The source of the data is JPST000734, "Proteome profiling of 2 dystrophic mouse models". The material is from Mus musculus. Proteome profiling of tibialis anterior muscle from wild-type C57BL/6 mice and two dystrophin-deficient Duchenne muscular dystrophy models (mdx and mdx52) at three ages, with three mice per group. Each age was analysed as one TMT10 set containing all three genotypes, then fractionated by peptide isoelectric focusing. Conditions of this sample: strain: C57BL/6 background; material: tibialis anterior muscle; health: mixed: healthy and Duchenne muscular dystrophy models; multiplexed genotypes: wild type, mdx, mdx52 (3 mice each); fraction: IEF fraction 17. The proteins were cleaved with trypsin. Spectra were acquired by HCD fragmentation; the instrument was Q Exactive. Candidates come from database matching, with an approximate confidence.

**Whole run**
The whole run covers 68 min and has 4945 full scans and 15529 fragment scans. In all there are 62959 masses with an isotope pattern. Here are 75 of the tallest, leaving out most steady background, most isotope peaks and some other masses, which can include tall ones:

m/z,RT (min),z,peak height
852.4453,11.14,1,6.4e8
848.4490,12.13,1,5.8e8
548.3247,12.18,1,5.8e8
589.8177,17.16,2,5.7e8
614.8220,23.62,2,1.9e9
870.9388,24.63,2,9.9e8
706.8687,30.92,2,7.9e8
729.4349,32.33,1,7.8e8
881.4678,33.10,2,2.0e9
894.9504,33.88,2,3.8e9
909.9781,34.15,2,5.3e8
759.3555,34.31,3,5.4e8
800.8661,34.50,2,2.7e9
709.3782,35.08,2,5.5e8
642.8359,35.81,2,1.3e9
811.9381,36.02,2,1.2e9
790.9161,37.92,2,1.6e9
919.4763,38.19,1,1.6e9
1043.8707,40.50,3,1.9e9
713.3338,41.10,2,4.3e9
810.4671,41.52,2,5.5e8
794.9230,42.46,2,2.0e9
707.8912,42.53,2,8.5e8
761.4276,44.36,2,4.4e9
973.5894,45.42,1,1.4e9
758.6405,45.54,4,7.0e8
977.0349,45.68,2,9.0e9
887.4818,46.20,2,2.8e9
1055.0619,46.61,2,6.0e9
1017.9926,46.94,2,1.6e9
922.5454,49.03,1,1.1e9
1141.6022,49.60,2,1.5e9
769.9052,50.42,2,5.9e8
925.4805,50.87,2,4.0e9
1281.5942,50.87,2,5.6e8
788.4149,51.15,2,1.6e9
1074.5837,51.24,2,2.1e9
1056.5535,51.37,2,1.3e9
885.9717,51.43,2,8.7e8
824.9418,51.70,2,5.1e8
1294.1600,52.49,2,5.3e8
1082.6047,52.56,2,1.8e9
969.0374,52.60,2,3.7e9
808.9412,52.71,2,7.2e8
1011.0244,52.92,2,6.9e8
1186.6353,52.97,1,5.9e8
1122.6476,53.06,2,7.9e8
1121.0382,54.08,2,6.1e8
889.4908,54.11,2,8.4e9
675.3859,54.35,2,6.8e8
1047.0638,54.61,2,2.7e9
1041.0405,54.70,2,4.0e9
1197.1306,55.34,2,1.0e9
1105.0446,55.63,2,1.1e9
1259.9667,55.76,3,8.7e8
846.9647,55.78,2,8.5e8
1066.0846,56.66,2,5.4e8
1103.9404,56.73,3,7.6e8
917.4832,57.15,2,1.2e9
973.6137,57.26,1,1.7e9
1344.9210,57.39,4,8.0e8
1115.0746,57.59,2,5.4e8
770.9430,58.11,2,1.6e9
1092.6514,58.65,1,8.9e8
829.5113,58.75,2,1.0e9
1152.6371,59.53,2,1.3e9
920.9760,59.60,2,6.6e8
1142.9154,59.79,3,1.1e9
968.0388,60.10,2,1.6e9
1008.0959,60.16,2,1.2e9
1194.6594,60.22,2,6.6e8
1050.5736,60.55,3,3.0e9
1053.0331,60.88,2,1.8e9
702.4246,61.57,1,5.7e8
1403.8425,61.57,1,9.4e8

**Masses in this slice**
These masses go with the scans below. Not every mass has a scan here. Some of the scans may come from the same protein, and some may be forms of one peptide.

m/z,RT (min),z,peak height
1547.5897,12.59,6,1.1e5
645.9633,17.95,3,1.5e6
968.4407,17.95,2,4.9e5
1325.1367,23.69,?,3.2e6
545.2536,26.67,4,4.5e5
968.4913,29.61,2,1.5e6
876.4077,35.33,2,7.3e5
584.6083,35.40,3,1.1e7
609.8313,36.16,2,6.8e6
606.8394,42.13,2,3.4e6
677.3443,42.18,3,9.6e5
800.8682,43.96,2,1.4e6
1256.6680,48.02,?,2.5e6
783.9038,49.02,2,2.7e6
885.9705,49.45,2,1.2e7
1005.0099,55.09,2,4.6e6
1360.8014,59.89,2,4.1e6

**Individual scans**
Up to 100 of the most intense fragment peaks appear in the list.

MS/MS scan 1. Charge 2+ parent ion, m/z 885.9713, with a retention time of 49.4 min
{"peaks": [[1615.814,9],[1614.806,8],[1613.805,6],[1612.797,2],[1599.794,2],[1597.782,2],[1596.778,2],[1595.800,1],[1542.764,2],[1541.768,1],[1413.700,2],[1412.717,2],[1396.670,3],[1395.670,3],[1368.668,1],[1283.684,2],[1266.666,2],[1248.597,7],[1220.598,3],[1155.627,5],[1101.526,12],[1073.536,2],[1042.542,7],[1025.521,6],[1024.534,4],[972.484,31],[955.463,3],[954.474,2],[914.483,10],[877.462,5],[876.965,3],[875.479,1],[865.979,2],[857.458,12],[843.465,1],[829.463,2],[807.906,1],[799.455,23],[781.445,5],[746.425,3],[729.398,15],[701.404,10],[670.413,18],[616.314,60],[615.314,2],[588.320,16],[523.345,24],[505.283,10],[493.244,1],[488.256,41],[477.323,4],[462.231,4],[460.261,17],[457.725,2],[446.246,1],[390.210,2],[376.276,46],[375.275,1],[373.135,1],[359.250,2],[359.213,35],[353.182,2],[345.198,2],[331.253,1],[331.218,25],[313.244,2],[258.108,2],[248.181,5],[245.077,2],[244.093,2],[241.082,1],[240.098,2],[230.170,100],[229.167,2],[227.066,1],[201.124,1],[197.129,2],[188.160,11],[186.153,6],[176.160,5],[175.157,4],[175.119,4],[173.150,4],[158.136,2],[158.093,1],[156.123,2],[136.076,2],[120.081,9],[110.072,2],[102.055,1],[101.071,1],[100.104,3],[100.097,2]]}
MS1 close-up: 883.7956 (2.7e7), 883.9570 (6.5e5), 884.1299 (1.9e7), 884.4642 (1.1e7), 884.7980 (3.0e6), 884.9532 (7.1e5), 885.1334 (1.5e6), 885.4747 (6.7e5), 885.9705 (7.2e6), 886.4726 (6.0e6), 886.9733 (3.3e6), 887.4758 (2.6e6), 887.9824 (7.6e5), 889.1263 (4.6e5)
Fragment matches:
y1 +K[+229.1629]: 376.276
y2 +F: 523.345
y3 +F: 670.413
y4 +E: 799.455
y5 +D: 914.483
y6 +Q: 1042.542
y7 +I: 1155.627
y8 +Q: 1283.684
y9 +E: 1412.717
b1 +[+229.1629]-E: 359.213
b2 +E: 488.256
b3 +Q: 616.314
b4 +I: 729.398
b5 +Q: 857.458
b6 +D: 972.484
b7 +E: 1101.526
b8 +F: 1248.597
b9 +F: 1395.670
y1-NH3: 359.250
y4-H2O: 781.445
y6-H2O: 1024.534
y6-NH3: 1025.521
y8-NH3: 1266.666
b6-H2O: 954.474
b6-NH3: 955.463
a1: 331.218
a2: 460.261
a3: 588.320
a4: 701.404
a5: 829.463
a7: 1073.536
a8: 1220.598
p-H2O++: 876.965
p-NH3++: 877.462
int DE-H2O: 227.066
int EQ-H2O: 240.098
int QD: 244.093
int DE: 245.077
int EQ: 258.108
int QDE: 373.135
imm Q: 101.071
imm E: 102.055
imm F: 120.081
whole tag: 230.170
b9 isotope: 1396.670
Hits:
* [+229.1629]-EEQIQDEFFK[+229.1629] (firm)

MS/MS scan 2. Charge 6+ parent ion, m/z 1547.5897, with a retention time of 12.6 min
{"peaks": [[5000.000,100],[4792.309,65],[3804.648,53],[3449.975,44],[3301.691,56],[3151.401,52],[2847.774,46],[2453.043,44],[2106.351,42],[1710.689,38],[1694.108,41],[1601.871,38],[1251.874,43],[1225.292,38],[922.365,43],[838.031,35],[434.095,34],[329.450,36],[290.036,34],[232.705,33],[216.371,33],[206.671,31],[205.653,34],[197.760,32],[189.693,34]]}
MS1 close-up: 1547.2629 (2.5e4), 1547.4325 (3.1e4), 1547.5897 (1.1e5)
Fragment matches: none
Hits: no reliable match

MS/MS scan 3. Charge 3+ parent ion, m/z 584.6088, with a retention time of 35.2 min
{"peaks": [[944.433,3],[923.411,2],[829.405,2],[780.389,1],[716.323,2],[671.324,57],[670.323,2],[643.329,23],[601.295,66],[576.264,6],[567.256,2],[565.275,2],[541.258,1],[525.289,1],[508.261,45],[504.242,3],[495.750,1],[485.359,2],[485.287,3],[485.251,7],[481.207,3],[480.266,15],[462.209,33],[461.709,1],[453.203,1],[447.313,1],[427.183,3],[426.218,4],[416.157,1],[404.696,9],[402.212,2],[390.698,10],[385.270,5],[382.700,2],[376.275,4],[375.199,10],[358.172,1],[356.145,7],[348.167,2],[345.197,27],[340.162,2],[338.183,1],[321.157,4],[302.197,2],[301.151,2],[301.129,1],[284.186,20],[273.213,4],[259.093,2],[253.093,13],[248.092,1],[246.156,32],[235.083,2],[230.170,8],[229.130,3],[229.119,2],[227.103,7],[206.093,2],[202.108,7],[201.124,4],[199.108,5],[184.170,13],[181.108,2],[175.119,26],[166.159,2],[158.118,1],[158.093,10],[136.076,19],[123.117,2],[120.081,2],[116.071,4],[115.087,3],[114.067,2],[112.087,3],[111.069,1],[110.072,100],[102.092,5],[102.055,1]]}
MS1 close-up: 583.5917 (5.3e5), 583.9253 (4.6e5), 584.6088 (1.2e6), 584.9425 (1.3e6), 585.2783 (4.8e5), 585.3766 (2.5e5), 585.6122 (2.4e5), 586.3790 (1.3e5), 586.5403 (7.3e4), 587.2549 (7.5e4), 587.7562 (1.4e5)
Fragment matches:
y1 +R: 175.119
y2 +A: 246.156
y3 +E: 375.199
y4 +E: 504.242
y5 +P: 601.295
y5++: 301.151
y6 +D: 716.323
y7 +L: 829.405
y8 +D: 944.433
b1 +[+229.1629]-D: 345.197
b2 +Y: 508.261
b3 +Y: 671.324
b4++ +H: 404.696
b5 +D: 923.411
b5++: 462.209
b7++ +LD: 576.264
y1-NH3: 158.093
y2-NH3: 229.130
y3-NH3: 358.172
b5-H2O++: 453.203
b7-H2O++: 567.256
a2: 480.266
a3: 643.329
int PE-CO: 199.108
int DL-CO: 201.124
int PE: 227.103
int DL: 229.119
int HD: 253.093
int EE: 259.093
int YH: 301.129
int PEE: 356.145
int YHD: 416.157
int PEEA: 427.183
int HDLD: 481.207
imm E: 102.055
imm H: 110.072
imm R-NH3: 112.087
imm Y: 136.076
whole tag: 230.170
Hits:
* [+229.1629]-DYYHDLDPEEAR (firm)

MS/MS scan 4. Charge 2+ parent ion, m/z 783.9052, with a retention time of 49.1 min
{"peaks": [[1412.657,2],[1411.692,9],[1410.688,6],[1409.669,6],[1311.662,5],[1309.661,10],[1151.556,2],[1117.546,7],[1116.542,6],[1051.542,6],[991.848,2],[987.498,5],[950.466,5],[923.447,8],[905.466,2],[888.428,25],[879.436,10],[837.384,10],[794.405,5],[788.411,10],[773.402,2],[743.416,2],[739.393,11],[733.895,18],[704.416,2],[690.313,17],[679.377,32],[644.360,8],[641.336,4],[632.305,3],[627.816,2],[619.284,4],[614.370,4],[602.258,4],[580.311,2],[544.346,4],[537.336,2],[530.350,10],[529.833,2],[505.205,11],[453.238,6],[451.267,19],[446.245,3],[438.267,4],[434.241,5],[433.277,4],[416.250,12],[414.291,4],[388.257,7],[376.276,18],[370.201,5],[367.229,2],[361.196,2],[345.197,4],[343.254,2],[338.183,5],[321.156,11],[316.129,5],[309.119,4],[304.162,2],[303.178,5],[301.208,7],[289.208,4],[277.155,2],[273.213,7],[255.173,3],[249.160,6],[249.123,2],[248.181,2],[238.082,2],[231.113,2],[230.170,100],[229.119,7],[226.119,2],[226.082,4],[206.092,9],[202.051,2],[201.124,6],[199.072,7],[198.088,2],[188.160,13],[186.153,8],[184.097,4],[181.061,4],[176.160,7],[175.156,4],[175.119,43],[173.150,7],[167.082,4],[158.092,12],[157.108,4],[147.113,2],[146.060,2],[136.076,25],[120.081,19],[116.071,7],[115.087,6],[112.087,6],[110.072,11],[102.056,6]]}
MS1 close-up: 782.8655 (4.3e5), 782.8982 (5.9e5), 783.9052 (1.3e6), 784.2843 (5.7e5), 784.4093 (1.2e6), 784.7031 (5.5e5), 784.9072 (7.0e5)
Fragment matches:
y1 +R: 175.119
y2 +Y: 338.183
y3 +L: 451.267
y4 +E: 580.311
y5 +V: 679.377
y6 +D: 794.405
y7 +E: 923.447
y8 +K[+100.0160]: 1151.556
b1 +[+229.1629]-W: 416.250
b2 +K[+100.0160]: 644.360
b3 +E: 773.402
b4 +D: 888.428
b5 +V: 987.498
b6 +E: 1116.542
y1-H2O: 157.108
y1-NH3: 158.092
y2-NH3: 321.156
y3-NH3: 434.241
a1: 388.257
imm E: 102.056
imm R-NH3: 112.087
imm Y: 136.076
whole tag: 230.170
b6 isotope: 1117.546
Hits:
* [+229.1629]-WK[+100.0160]EDVELYR (good)

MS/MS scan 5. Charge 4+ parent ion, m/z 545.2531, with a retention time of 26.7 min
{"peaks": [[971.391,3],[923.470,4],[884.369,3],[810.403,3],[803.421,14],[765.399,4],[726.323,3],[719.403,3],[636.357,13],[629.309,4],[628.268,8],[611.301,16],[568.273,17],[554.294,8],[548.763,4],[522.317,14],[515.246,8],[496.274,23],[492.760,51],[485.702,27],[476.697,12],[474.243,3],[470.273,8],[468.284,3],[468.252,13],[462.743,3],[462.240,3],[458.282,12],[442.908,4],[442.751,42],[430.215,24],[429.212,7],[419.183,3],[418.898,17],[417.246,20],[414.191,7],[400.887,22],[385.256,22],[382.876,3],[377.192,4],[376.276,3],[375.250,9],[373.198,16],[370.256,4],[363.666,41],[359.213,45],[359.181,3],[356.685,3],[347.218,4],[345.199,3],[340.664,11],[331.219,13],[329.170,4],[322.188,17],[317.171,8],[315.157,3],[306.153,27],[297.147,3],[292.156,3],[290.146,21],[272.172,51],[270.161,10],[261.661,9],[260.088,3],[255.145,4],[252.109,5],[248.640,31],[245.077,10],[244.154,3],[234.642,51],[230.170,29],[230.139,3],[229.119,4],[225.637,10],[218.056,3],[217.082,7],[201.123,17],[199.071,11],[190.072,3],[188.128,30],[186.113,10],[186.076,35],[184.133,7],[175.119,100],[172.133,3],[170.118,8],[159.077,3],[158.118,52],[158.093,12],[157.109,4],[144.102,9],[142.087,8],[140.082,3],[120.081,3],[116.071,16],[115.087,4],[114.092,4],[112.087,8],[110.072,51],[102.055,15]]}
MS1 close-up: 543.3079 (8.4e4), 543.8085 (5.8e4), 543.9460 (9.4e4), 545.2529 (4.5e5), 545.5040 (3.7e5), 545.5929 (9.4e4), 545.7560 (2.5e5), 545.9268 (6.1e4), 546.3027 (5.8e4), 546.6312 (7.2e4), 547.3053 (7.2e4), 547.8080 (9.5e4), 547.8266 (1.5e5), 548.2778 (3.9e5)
Fragment matches:
y1 +R: 175.119
y2 +P: 272.172
y3 +L: 385.256
y4 +H: 522.317
y4++: 261.661
y5 +N: 636.357
y6 +E: 765.399
y8 +SA: 923.470
y8++: 462.240
b1 +[+229.1629]-E: 359.213
b2 +H: 496.274
b2++: 248.640
b3 +D: 611.301
b3++: 306.153
b4 +N[+0.9840]: 726.323
b4++: 363.666
b6++ +ED: 485.702
b9++ +LGD: 628.268
y1-H2O: 157.109
y1-NH3: 158.093
y2-NH3: 255.145
b3-H2O++: 297.147
b5-H2O++: 419.183
b6-H2O++: 476.697
a1: 331.219
int SA: 159.077
int DL-CO: 201.123
int N[+0.9840]E-CO: 217.082
int DL: 229.119
int N[+0.9840]E: 245.077
int NH: 252.109
int GDS: 260.088
imm E: 102.055
imm H: 110.072
imm R-NH3: 112.087
whole tag: 230.170
y8++ isotope: 462.743
Hits:
* [+229.1629]-EHDN[+0.9840]EDLGDSAENHLPR (firm)

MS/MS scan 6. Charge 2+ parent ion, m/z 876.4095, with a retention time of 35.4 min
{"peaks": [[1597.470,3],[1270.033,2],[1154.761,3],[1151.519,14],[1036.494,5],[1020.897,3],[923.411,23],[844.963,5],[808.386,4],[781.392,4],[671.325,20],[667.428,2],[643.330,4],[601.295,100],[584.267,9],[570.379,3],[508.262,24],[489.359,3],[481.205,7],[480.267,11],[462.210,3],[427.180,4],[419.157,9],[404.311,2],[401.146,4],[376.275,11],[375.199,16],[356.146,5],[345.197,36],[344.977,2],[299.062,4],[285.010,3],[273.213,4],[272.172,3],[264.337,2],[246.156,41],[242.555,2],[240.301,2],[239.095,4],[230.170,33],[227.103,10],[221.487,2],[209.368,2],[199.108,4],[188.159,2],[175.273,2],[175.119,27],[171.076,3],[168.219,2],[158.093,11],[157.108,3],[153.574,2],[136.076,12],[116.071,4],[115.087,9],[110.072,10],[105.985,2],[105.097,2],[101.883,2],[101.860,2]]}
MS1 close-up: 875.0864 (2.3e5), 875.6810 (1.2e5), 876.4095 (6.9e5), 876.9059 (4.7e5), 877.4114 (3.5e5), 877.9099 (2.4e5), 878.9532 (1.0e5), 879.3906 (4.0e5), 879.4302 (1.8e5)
Same neutral mass as scan 3, in a different charge state and at about the same time. The peaks in common include that scan's b1, b2, b3, b5, y1, y2, y3 and y5.
Fragment matches:
y1 +R: 175.119
y2 +A: 246.156
y3 +E: 375.199
y5 +PE: 601.295
b1 +[+229.1629]-D: 345.197
b2 +Y: 508.262
b3 +Y: 671.325
b4 +H: 808.386
b5 +D: 923.411
b6 +L: 1036.494
b7 +D: 1151.519
y1-H2O: 157.108
y1-NH3: 158.093
y5-NH3: 584.267
a2: 480.267
a3: 643.330
int PE-CO: 199.108
int PE: 227.103
int PEE: 356.146
int PEEA: 427.180
int HDLD: 481.205
imm H: 110.072
imm Y: 136.076
whole tag: 230.170
Hits:
* [+229.1629]-DYYHDLDPEEAR (firm)

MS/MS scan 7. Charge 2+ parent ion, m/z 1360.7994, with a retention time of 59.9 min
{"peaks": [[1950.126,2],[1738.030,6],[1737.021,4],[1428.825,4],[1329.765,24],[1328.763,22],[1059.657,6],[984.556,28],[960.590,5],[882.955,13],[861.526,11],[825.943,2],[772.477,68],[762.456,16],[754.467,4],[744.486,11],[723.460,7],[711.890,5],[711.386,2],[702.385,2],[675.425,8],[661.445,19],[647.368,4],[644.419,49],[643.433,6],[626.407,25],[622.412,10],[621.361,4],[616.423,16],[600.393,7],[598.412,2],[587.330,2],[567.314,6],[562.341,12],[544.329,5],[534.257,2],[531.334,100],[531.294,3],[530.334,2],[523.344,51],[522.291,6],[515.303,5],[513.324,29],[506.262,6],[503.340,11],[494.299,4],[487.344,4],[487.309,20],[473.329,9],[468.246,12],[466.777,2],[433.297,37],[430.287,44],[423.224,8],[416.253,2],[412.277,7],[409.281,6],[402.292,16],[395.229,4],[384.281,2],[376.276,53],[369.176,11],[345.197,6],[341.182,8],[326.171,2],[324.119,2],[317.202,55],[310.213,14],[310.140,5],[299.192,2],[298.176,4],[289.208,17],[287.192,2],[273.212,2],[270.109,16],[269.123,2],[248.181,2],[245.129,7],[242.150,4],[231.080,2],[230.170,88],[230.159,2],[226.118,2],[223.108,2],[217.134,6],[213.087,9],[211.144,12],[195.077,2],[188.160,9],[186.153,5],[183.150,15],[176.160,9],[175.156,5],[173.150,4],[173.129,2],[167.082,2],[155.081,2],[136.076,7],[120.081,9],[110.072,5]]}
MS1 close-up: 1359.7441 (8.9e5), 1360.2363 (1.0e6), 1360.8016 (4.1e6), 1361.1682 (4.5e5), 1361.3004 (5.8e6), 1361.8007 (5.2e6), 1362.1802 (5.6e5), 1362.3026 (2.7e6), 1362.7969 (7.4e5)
Fragment matches:
y1 +K[+229.1629]: 376.276
y2 +G: 433.297
y3 +E: 562.341
y4 +L: 675.425
y5 +S: 762.456
y6 +V: 861.526
y7 +V: 960.590
y8 +V: 1059.657
y11 +PGD: 1328.763
b1 +[+229.1629]-S: 317.202
b2 +L: 430.287
b3 +T: 531.334
b4 +I: 644.419
b5 +Q: 772.477
b7 +PD: 984.556
y3-H2O: 544.329
b2-H2O: 412.277
b3-H2O: 513.324
b4-H2O: 626.407
b5-H2O: 754.467
a1: 289.208
a2: 402.292
a3: 503.340
a4: 616.423
a5: 744.486
int PG: 155.081
int PI-CO: 183.150
int PI: 211.144
int PD: 213.087
int QP: 226.118
int IQ: 242.150
int PGD: 270.109
int PDP: 310.140
int PIV: 310.213
int DPI: 326.171
int VPGD: 369.176
int PIVV: 409.281
int PDPI: 423.224
int PGDVV: 468.246
int PDPIV: 522.291
int PGDVVV: 567.314
int PDPIVV: 621.361
whole tag: 230.170
y11 isotope: 1329.765
Hits:
* [+229.1629]-SLTIQPDPIVVPGDVVVSLEGK[+229.1629] (firm)

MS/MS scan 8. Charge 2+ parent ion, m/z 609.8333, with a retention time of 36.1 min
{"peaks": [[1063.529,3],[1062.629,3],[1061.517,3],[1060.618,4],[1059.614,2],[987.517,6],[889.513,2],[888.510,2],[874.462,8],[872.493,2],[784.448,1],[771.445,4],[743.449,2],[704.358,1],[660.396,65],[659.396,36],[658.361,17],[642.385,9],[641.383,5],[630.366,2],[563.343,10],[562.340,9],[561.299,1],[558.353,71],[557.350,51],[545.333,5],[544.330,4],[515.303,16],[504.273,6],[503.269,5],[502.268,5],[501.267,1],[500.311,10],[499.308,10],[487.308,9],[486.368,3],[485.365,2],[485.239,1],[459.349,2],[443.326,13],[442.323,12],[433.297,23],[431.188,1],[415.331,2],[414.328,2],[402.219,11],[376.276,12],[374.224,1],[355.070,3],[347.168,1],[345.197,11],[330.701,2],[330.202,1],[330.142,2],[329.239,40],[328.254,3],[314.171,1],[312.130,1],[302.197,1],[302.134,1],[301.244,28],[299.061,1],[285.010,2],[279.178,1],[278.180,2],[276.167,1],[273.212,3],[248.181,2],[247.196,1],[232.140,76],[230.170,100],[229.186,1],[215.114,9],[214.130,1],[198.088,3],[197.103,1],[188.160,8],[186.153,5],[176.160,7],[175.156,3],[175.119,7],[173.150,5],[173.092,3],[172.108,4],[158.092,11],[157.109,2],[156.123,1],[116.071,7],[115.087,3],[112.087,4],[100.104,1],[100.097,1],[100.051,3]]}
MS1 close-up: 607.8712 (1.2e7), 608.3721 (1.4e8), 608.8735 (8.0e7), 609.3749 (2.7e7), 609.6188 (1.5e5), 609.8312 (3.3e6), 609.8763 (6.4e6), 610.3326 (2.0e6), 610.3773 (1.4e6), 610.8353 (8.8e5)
Fragment matches:
y1 +R: 175.119
y2 +G: 232.140
y3 +D: 347.168
y5 +LT: 561.299
y6 +E[+14.0157]: 704.358
y8 +GI: 874.462
b1 +[+229.1629]-D: 345.197
b2 +G: 402.219
b3 +I: 515.303
b4 +E[+14.0157]: 658.361
b5 +L: 771.445
b6 +T: 872.493
b7 +D: 987.517
y1-H2O: 157.109
y1-NH3: 158.092
y2-H2O: 214.130
y2-NH3: 215.114
y3-NH3: 330.142
y4-NH3: 431.188
a2: 374.224
a3: 487.308
a4: 630.366
a5: 743.449
int GIE[+14.0157]: 314.171
imm R-NH3: 112.087
whole tag: 230.170
Hits:
* [+229.1629]-DGIE[+14.0157]LTDGR (good)

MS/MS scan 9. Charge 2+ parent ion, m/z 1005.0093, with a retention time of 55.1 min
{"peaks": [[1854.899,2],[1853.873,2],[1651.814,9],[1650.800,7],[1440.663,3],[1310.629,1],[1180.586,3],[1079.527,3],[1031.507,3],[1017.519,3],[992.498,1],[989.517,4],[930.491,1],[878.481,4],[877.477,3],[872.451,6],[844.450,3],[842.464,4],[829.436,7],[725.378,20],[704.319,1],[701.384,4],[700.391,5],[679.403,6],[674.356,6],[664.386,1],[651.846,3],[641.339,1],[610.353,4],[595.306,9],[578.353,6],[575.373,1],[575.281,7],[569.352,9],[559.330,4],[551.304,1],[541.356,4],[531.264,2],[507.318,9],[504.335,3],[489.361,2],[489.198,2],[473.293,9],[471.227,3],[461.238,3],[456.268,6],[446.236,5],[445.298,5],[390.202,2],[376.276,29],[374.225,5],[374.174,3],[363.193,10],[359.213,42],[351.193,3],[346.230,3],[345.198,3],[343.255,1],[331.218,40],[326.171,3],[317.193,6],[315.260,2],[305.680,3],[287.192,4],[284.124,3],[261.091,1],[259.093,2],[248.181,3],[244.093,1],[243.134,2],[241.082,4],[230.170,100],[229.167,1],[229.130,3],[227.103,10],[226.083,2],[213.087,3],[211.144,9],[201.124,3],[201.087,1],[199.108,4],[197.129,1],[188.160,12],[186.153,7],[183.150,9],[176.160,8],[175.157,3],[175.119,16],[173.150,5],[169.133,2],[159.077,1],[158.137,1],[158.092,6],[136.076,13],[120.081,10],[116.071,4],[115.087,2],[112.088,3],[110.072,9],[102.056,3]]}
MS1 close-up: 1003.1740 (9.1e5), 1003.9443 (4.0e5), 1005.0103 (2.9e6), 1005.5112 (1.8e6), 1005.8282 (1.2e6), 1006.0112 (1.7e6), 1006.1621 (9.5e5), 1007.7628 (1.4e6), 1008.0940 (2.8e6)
Fragment matches:
y1 +R: 175.119
y3 +AA: 317.193
y4 +E: 446.236
y5 +E: 575.281
y6 +E: 704.319
y8 +LL: 930.491
y9 +S: 1017.519
y10 +Y: 1180.586
y12 +ME: 1440.663
y14 +PL: 1650.800
b1 +[+229.1629]-E: 359.213
b2 +P: 456.268
b3 +L: 569.352
b4 +M: 700.391
b5 +E: 829.436
b6 +Y: 992.498
b7 +S: 1079.527
y1-NH3: 158.092
y2-NH3: 229.130
a1: 331.218
a3: 541.356
int LME: 374.174
int PLME: 471.227
imm E: 102.056
imm R-NH3: 112.088
imm Y: 136.076
whole tag: 230.170
y14 isotope: 1651.814
Hits:
* [+229.1629]-EPLMEYSLLEEEAAR (firm)

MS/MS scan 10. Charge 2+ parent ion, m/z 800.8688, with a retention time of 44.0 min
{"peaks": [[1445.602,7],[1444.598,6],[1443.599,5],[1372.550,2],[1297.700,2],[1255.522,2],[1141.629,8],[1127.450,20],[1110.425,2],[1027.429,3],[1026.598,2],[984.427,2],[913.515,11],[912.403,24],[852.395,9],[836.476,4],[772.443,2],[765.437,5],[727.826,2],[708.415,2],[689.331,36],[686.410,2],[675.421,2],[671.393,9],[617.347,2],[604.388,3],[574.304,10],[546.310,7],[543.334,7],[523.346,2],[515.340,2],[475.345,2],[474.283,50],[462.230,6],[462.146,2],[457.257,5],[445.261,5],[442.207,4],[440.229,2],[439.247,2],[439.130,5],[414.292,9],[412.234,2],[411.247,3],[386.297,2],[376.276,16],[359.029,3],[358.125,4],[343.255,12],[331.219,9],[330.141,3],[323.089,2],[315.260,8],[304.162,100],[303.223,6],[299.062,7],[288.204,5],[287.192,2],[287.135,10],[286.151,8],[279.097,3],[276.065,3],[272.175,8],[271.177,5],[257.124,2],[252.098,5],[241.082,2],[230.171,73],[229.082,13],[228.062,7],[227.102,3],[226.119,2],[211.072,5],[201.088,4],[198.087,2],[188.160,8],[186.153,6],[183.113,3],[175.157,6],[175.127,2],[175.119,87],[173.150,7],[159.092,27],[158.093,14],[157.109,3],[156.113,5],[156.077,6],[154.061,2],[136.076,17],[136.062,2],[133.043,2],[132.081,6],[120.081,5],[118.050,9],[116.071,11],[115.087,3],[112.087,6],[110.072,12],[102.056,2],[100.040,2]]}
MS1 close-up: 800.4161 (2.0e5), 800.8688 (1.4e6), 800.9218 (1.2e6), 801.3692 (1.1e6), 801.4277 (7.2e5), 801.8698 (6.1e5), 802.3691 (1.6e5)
Fragment matches:
y1 +R: 175.119
y2 +I: 288.204
y3 +W: 474.283
y6 +YC[+57.0215]D: 912.403
y7 +D: 1027.429
b1 +[+229.1629]-T: 331.219
b2 +N: 445.261
b3 +E: 574.304
b4 +D: 689.331
b5 +Y: 852.395
b7 +C[+57.0215]D: 1127.450
y1-H2O: 157.109
y1-NH3: 158.093
y2-NH3: 271.177
y3-NH3: 457.257
b7-NH3: 1110.425
a1: 303.223
a3: 546.310
int DYC[+57.0215]: 439.130
int C[+57.0215]DW: 462.146
imm E: 102.056
imm R-NH3: 112.087
imm C(cam): 133.043
imm Y: 136.076
imm W: 159.092
whole tag: 230.171
Hits:
* [+229.1629]-TNEDYC[+57.0215]DWIR (firm)

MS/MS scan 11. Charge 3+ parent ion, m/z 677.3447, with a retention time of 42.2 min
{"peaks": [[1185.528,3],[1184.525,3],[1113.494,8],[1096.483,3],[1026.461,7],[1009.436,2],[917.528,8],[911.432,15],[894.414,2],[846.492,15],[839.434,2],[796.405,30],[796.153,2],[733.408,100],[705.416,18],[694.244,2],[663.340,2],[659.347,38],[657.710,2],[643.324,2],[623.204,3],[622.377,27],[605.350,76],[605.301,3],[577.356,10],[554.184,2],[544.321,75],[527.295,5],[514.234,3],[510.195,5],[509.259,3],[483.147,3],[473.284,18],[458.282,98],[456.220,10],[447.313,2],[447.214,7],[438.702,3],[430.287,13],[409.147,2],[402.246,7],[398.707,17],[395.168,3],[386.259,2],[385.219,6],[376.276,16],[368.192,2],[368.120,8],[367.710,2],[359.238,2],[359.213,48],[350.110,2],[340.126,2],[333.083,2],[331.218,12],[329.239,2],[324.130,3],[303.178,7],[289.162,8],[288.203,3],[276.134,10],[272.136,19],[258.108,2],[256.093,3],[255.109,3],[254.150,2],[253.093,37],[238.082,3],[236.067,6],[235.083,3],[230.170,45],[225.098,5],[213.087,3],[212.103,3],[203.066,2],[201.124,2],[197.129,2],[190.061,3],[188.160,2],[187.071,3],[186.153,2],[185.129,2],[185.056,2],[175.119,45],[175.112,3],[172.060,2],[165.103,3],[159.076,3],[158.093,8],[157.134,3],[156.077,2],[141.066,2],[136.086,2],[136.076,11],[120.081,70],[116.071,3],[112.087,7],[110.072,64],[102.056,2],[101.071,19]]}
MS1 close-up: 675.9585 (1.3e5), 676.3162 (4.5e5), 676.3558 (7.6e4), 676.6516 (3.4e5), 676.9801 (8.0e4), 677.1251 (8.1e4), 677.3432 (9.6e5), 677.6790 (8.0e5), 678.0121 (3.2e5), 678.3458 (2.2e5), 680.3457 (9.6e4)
Fragment matches:
y1 +R: 175.119
y2 +N: 289.162
y3 +I: 402.246
y4 +A: 473.284
y5 +A: 544.321
y6 +D: 659.347
y7 +H: 796.405
y7++: 398.707
y8 +D: 911.432
y8++: 456.220
y9 +N[+0.9840]: 1026.461
y10 +S: 1113.494
y11 +A: 1184.525
b1 +[+229.1629]-E: 359.213
b2 +V: 458.282
b3 +F: 605.350
b4 +Q: 733.408
b5 +I: 846.492
b6 +A: 917.528
y1-NH3: 158.093
y2-NH3: 272.136
y3-NH3: 385.219
y5-NH3: 527.295
y8-NH3: 894.414
y8-H2O++: 447.214
y9-NH3: 1009.436
a1: 331.218
a2: 430.287
a3: 577.356
a4: 705.416
int AS-H2O: 141.066
int IA-CO: 157.134
int AS: 159.076
int SN[+0.9840]-H2O: 185.056
int IA: 185.129
int DA: 187.071
int SN[+0.9840]: 203.066
int DH-CO: 225.098
int DH: 253.093
int DAA: 258.108
int FQ: 276.134
int HDA: 324.130
int N[+0.9840]DH: 368.120
int HDAA: 395.168
int N[+0.9840]DHD: 483.147
imm Q: 101.071
imm E: 102.056
imm H: 110.072
imm R-NH3: 112.087
imm F: 120.081
whole tag: 230.170
y11 isotope: 1185.528
Hits:
* [+229.1629]-EVFQIASN[+0.9840]DHDAAINR (firm)

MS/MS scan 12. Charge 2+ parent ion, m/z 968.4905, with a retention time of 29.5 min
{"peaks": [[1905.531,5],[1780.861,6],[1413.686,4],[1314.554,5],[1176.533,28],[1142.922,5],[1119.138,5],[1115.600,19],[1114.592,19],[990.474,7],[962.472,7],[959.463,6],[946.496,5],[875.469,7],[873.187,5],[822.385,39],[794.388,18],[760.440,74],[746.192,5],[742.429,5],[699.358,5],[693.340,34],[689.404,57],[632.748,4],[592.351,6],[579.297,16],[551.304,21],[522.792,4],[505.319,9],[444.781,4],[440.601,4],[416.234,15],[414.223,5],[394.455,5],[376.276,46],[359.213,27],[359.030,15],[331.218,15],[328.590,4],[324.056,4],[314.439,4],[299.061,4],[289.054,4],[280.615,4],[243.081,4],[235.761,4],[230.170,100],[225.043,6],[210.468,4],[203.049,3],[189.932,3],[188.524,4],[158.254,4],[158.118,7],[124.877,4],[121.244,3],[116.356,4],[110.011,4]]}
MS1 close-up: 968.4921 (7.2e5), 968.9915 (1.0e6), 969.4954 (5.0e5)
Fragment matches:
y1 +K[+229.1629]: 376.276
y2 +E: 505.319
y3 +S: 592.351
y4 +P: 689.404
y5 +A: 760.440
y6 +D: 875.469
y7 +A: 946.496
y9 +PA: 1114.592
b1 +[+229.1629]-E: 359.213
b2 +G: 416.234
b3 +Y: 579.297
b4 +N: 693.340
b5 +E: 822.385
b7 +PA: 990.474
b9 +AD: 1176.533
y5-H2O: 742.429
a1: 331.218
a3: 551.304
a5: 794.388
whole tag: 230.170
y9 isotope: 1115.600
Hits:
* [+229.1629]-EGYNEPAADAPSEK[+229.1629] (firm)

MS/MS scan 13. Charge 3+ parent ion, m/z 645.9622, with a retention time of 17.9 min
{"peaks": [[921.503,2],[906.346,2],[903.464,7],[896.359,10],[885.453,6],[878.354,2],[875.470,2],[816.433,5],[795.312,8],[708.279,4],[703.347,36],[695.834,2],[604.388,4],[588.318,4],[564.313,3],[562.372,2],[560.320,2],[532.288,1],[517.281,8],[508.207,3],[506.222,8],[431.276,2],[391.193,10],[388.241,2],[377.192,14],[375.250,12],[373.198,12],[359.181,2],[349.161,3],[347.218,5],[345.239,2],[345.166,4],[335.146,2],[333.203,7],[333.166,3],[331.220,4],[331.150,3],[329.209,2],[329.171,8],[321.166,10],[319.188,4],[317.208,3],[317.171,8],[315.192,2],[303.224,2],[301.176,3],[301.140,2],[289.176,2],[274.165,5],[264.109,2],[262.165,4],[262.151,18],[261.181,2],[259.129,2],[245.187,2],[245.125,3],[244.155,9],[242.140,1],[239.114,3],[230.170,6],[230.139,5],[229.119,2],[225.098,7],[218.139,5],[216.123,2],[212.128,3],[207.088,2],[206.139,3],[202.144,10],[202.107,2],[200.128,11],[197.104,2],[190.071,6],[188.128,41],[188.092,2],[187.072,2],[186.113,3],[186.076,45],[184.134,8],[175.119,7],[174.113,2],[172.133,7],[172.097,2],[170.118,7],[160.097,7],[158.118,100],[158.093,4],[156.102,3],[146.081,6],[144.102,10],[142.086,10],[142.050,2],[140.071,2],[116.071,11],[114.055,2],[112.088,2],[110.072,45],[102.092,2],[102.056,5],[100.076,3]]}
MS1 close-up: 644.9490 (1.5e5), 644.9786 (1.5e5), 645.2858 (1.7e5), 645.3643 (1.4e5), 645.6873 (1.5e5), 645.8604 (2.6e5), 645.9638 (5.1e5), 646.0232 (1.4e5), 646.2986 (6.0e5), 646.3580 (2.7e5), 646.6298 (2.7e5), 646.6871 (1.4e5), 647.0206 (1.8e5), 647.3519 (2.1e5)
Fragment matches:
y1 +R: 175.119
y2 +S: 262.151
y3 +E: 391.193
y4 +D: 506.222
y6 +SD: 708.279
y7 +S: 795.312
y8 +T: 896.359
b1 +[+229.1629]-T: 331.220
b2 +G: 388.241
b3 +E: 517.281
b4 +A: 588.318
b5 +D: 703.347
b6 +L: 816.433
b7 +S: 903.464
y1-NH3: 158.093
y2-NH3: 245.125
y8-H2O: 878.354
y9-H2O++: 508.207
b7-H2O: 885.453
a1: 303.224
a7: 875.470
imm E: 102.056
imm H: 110.072
imm R-NH3: 112.088
whole tag: 230.170
Hits:
* [+229.1629]-TGEADLSHTSSDDESR (firm)

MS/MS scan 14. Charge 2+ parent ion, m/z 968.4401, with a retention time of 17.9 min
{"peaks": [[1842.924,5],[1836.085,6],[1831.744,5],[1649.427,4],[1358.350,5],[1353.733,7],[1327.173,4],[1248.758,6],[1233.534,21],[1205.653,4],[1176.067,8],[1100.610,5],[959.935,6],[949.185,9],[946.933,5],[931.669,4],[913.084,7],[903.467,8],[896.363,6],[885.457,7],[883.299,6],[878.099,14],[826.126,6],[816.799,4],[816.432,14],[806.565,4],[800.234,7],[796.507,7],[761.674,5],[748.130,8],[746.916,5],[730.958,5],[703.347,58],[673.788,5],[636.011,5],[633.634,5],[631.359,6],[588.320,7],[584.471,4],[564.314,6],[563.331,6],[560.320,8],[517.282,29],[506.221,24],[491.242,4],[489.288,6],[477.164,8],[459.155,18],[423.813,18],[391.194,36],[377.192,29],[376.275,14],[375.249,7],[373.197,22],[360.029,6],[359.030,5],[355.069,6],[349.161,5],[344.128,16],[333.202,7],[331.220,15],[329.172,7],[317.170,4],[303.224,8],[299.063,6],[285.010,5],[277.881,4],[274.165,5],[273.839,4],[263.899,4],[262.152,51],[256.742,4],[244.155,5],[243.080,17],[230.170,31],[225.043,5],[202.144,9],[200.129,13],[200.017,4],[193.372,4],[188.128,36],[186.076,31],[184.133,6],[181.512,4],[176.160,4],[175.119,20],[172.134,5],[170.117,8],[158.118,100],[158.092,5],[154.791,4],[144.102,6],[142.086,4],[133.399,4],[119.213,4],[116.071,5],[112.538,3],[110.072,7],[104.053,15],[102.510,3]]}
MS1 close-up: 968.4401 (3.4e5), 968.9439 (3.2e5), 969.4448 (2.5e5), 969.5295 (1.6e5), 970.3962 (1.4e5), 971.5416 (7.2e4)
Same neutral mass as scan 13, in a different charge state and at about the same time. Recurring here: scan 13's b5, b6, b7, y1, y2, y3, y4 and y8.
Fragment matches:
y1 +R: 175.119
y2 +S: 262.152
y3 +E: 391.194
y4 +D: 506.221
y8: 896.363
y11 +LSH: 1233.534
b1 +[+229.1629]-T: 331.220
b3 +GE: 517.282
b4 +A: 588.320
b5 +D: 703.347
b6 +L: 816.432
b7 +S: 903.467
y1-NH3: 158.092
b7-H2O: 885.457
a1: 303.224
a3: 489.288
p-NH3++: 959.935
imm H: 110.072
whole tag: 230.170
Hits:
* [+229.1629]-TGEADLSHTSSDDESR (firm)

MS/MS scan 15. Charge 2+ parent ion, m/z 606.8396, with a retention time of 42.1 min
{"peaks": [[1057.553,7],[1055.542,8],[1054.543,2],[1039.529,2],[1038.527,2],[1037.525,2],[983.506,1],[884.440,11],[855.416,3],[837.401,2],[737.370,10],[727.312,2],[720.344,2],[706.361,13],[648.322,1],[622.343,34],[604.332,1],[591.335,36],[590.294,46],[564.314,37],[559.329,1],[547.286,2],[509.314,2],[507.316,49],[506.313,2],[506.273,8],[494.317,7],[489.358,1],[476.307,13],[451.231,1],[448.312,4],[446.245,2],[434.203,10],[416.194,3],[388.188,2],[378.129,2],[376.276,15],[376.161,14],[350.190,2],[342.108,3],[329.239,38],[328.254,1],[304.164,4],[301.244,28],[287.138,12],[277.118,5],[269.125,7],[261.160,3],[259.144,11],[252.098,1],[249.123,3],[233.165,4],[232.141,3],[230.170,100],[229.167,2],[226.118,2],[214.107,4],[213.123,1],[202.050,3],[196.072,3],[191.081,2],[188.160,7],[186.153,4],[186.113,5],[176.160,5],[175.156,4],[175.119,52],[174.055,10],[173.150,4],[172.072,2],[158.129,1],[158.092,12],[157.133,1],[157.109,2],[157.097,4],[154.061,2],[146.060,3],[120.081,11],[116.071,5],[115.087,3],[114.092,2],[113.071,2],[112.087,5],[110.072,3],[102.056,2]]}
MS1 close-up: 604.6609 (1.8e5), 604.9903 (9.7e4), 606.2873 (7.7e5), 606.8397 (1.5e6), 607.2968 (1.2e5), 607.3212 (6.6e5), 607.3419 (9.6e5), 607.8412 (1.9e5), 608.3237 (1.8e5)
Fragment matches:
y1 +R: 175.119
y4 +QYR: 622.343
y5 +D: 737.370
y6 +F: 884.440
b1 +[+229.1629]-V: 329.239
b2 +F: 476.307
b3 +D: 591.335
y1-H2O: 157.109
y1-NH3: 158.092
y4-H2O: 604.332
y5-NH3: 720.344
a1: 301.244
a2: 448.312
imm R-NH3: 112.087
imm F: 120.081
whole tag: 230.170
Hits:
* [+229.1629]-VFDQYRR (fair)

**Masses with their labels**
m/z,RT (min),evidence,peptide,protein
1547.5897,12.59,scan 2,unlabelled,-
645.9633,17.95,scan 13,[+229.1629]-TGEADLSHTSSDDESR,Obscn
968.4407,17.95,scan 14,[+229.1629]-TGEADLSHTSSDDESR,Obscn
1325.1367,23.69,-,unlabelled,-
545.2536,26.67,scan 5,[+229.1629]-EHDN[+0.9840]EDLGDSAENHLPR,Hrc
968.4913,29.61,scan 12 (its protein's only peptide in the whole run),[+229.1629]-EGYNEPAADAPSEK[+229.1629],Ubr3 (rests on one peptide)
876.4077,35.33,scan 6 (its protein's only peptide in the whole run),[+229.1629]-DYYHDLDPEEAR,Hspa12b (rests on one peptide)
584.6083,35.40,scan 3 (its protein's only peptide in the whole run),[+229.1629]-DYYHDLDPEEAR,Hspa12b (rests on one peptide)
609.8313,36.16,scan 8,[+229.1629]-DGIE[+14.0157]LTDGR,Obscn
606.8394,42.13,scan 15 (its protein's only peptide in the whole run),[+229.1629]-VFDQYRR (uncertain),"Anxa9, if the peptide is right (rests on one peptide)"
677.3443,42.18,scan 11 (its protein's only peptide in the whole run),[+229.1629]-EVFQIASN[+0.9840]DHDAAINR,Appl1 (rests on one peptide)
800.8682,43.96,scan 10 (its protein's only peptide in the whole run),[+229.1629]-TNEDYC[+57.0215]DWIR,Yod1 (rests on one peptide)
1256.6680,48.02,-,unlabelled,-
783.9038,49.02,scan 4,[+229.1629]-WK[+100.0160]EDVELYR,Apoa1
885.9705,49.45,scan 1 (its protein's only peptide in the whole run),[+229.1629]-EEQIQDEFFK[+229.1629],Armt1 (rests on one peptide)
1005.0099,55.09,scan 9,[+229.1629]-EPLMEYSLLEEEAAR,Obscn
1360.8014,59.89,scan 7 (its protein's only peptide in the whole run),[+229.1629]-SLTIQPDPIVVPGDVVVSLEGK[+229.1629],Gm2a (rests on one peptide)

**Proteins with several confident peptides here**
- Scans 8, 9, 13 and 14: 3 peptides of Obscurin (Obscn, A2AAJ9). These scans cover residues 5744-5759, 5883-5891 and 7863-7877 of its 8886 residues.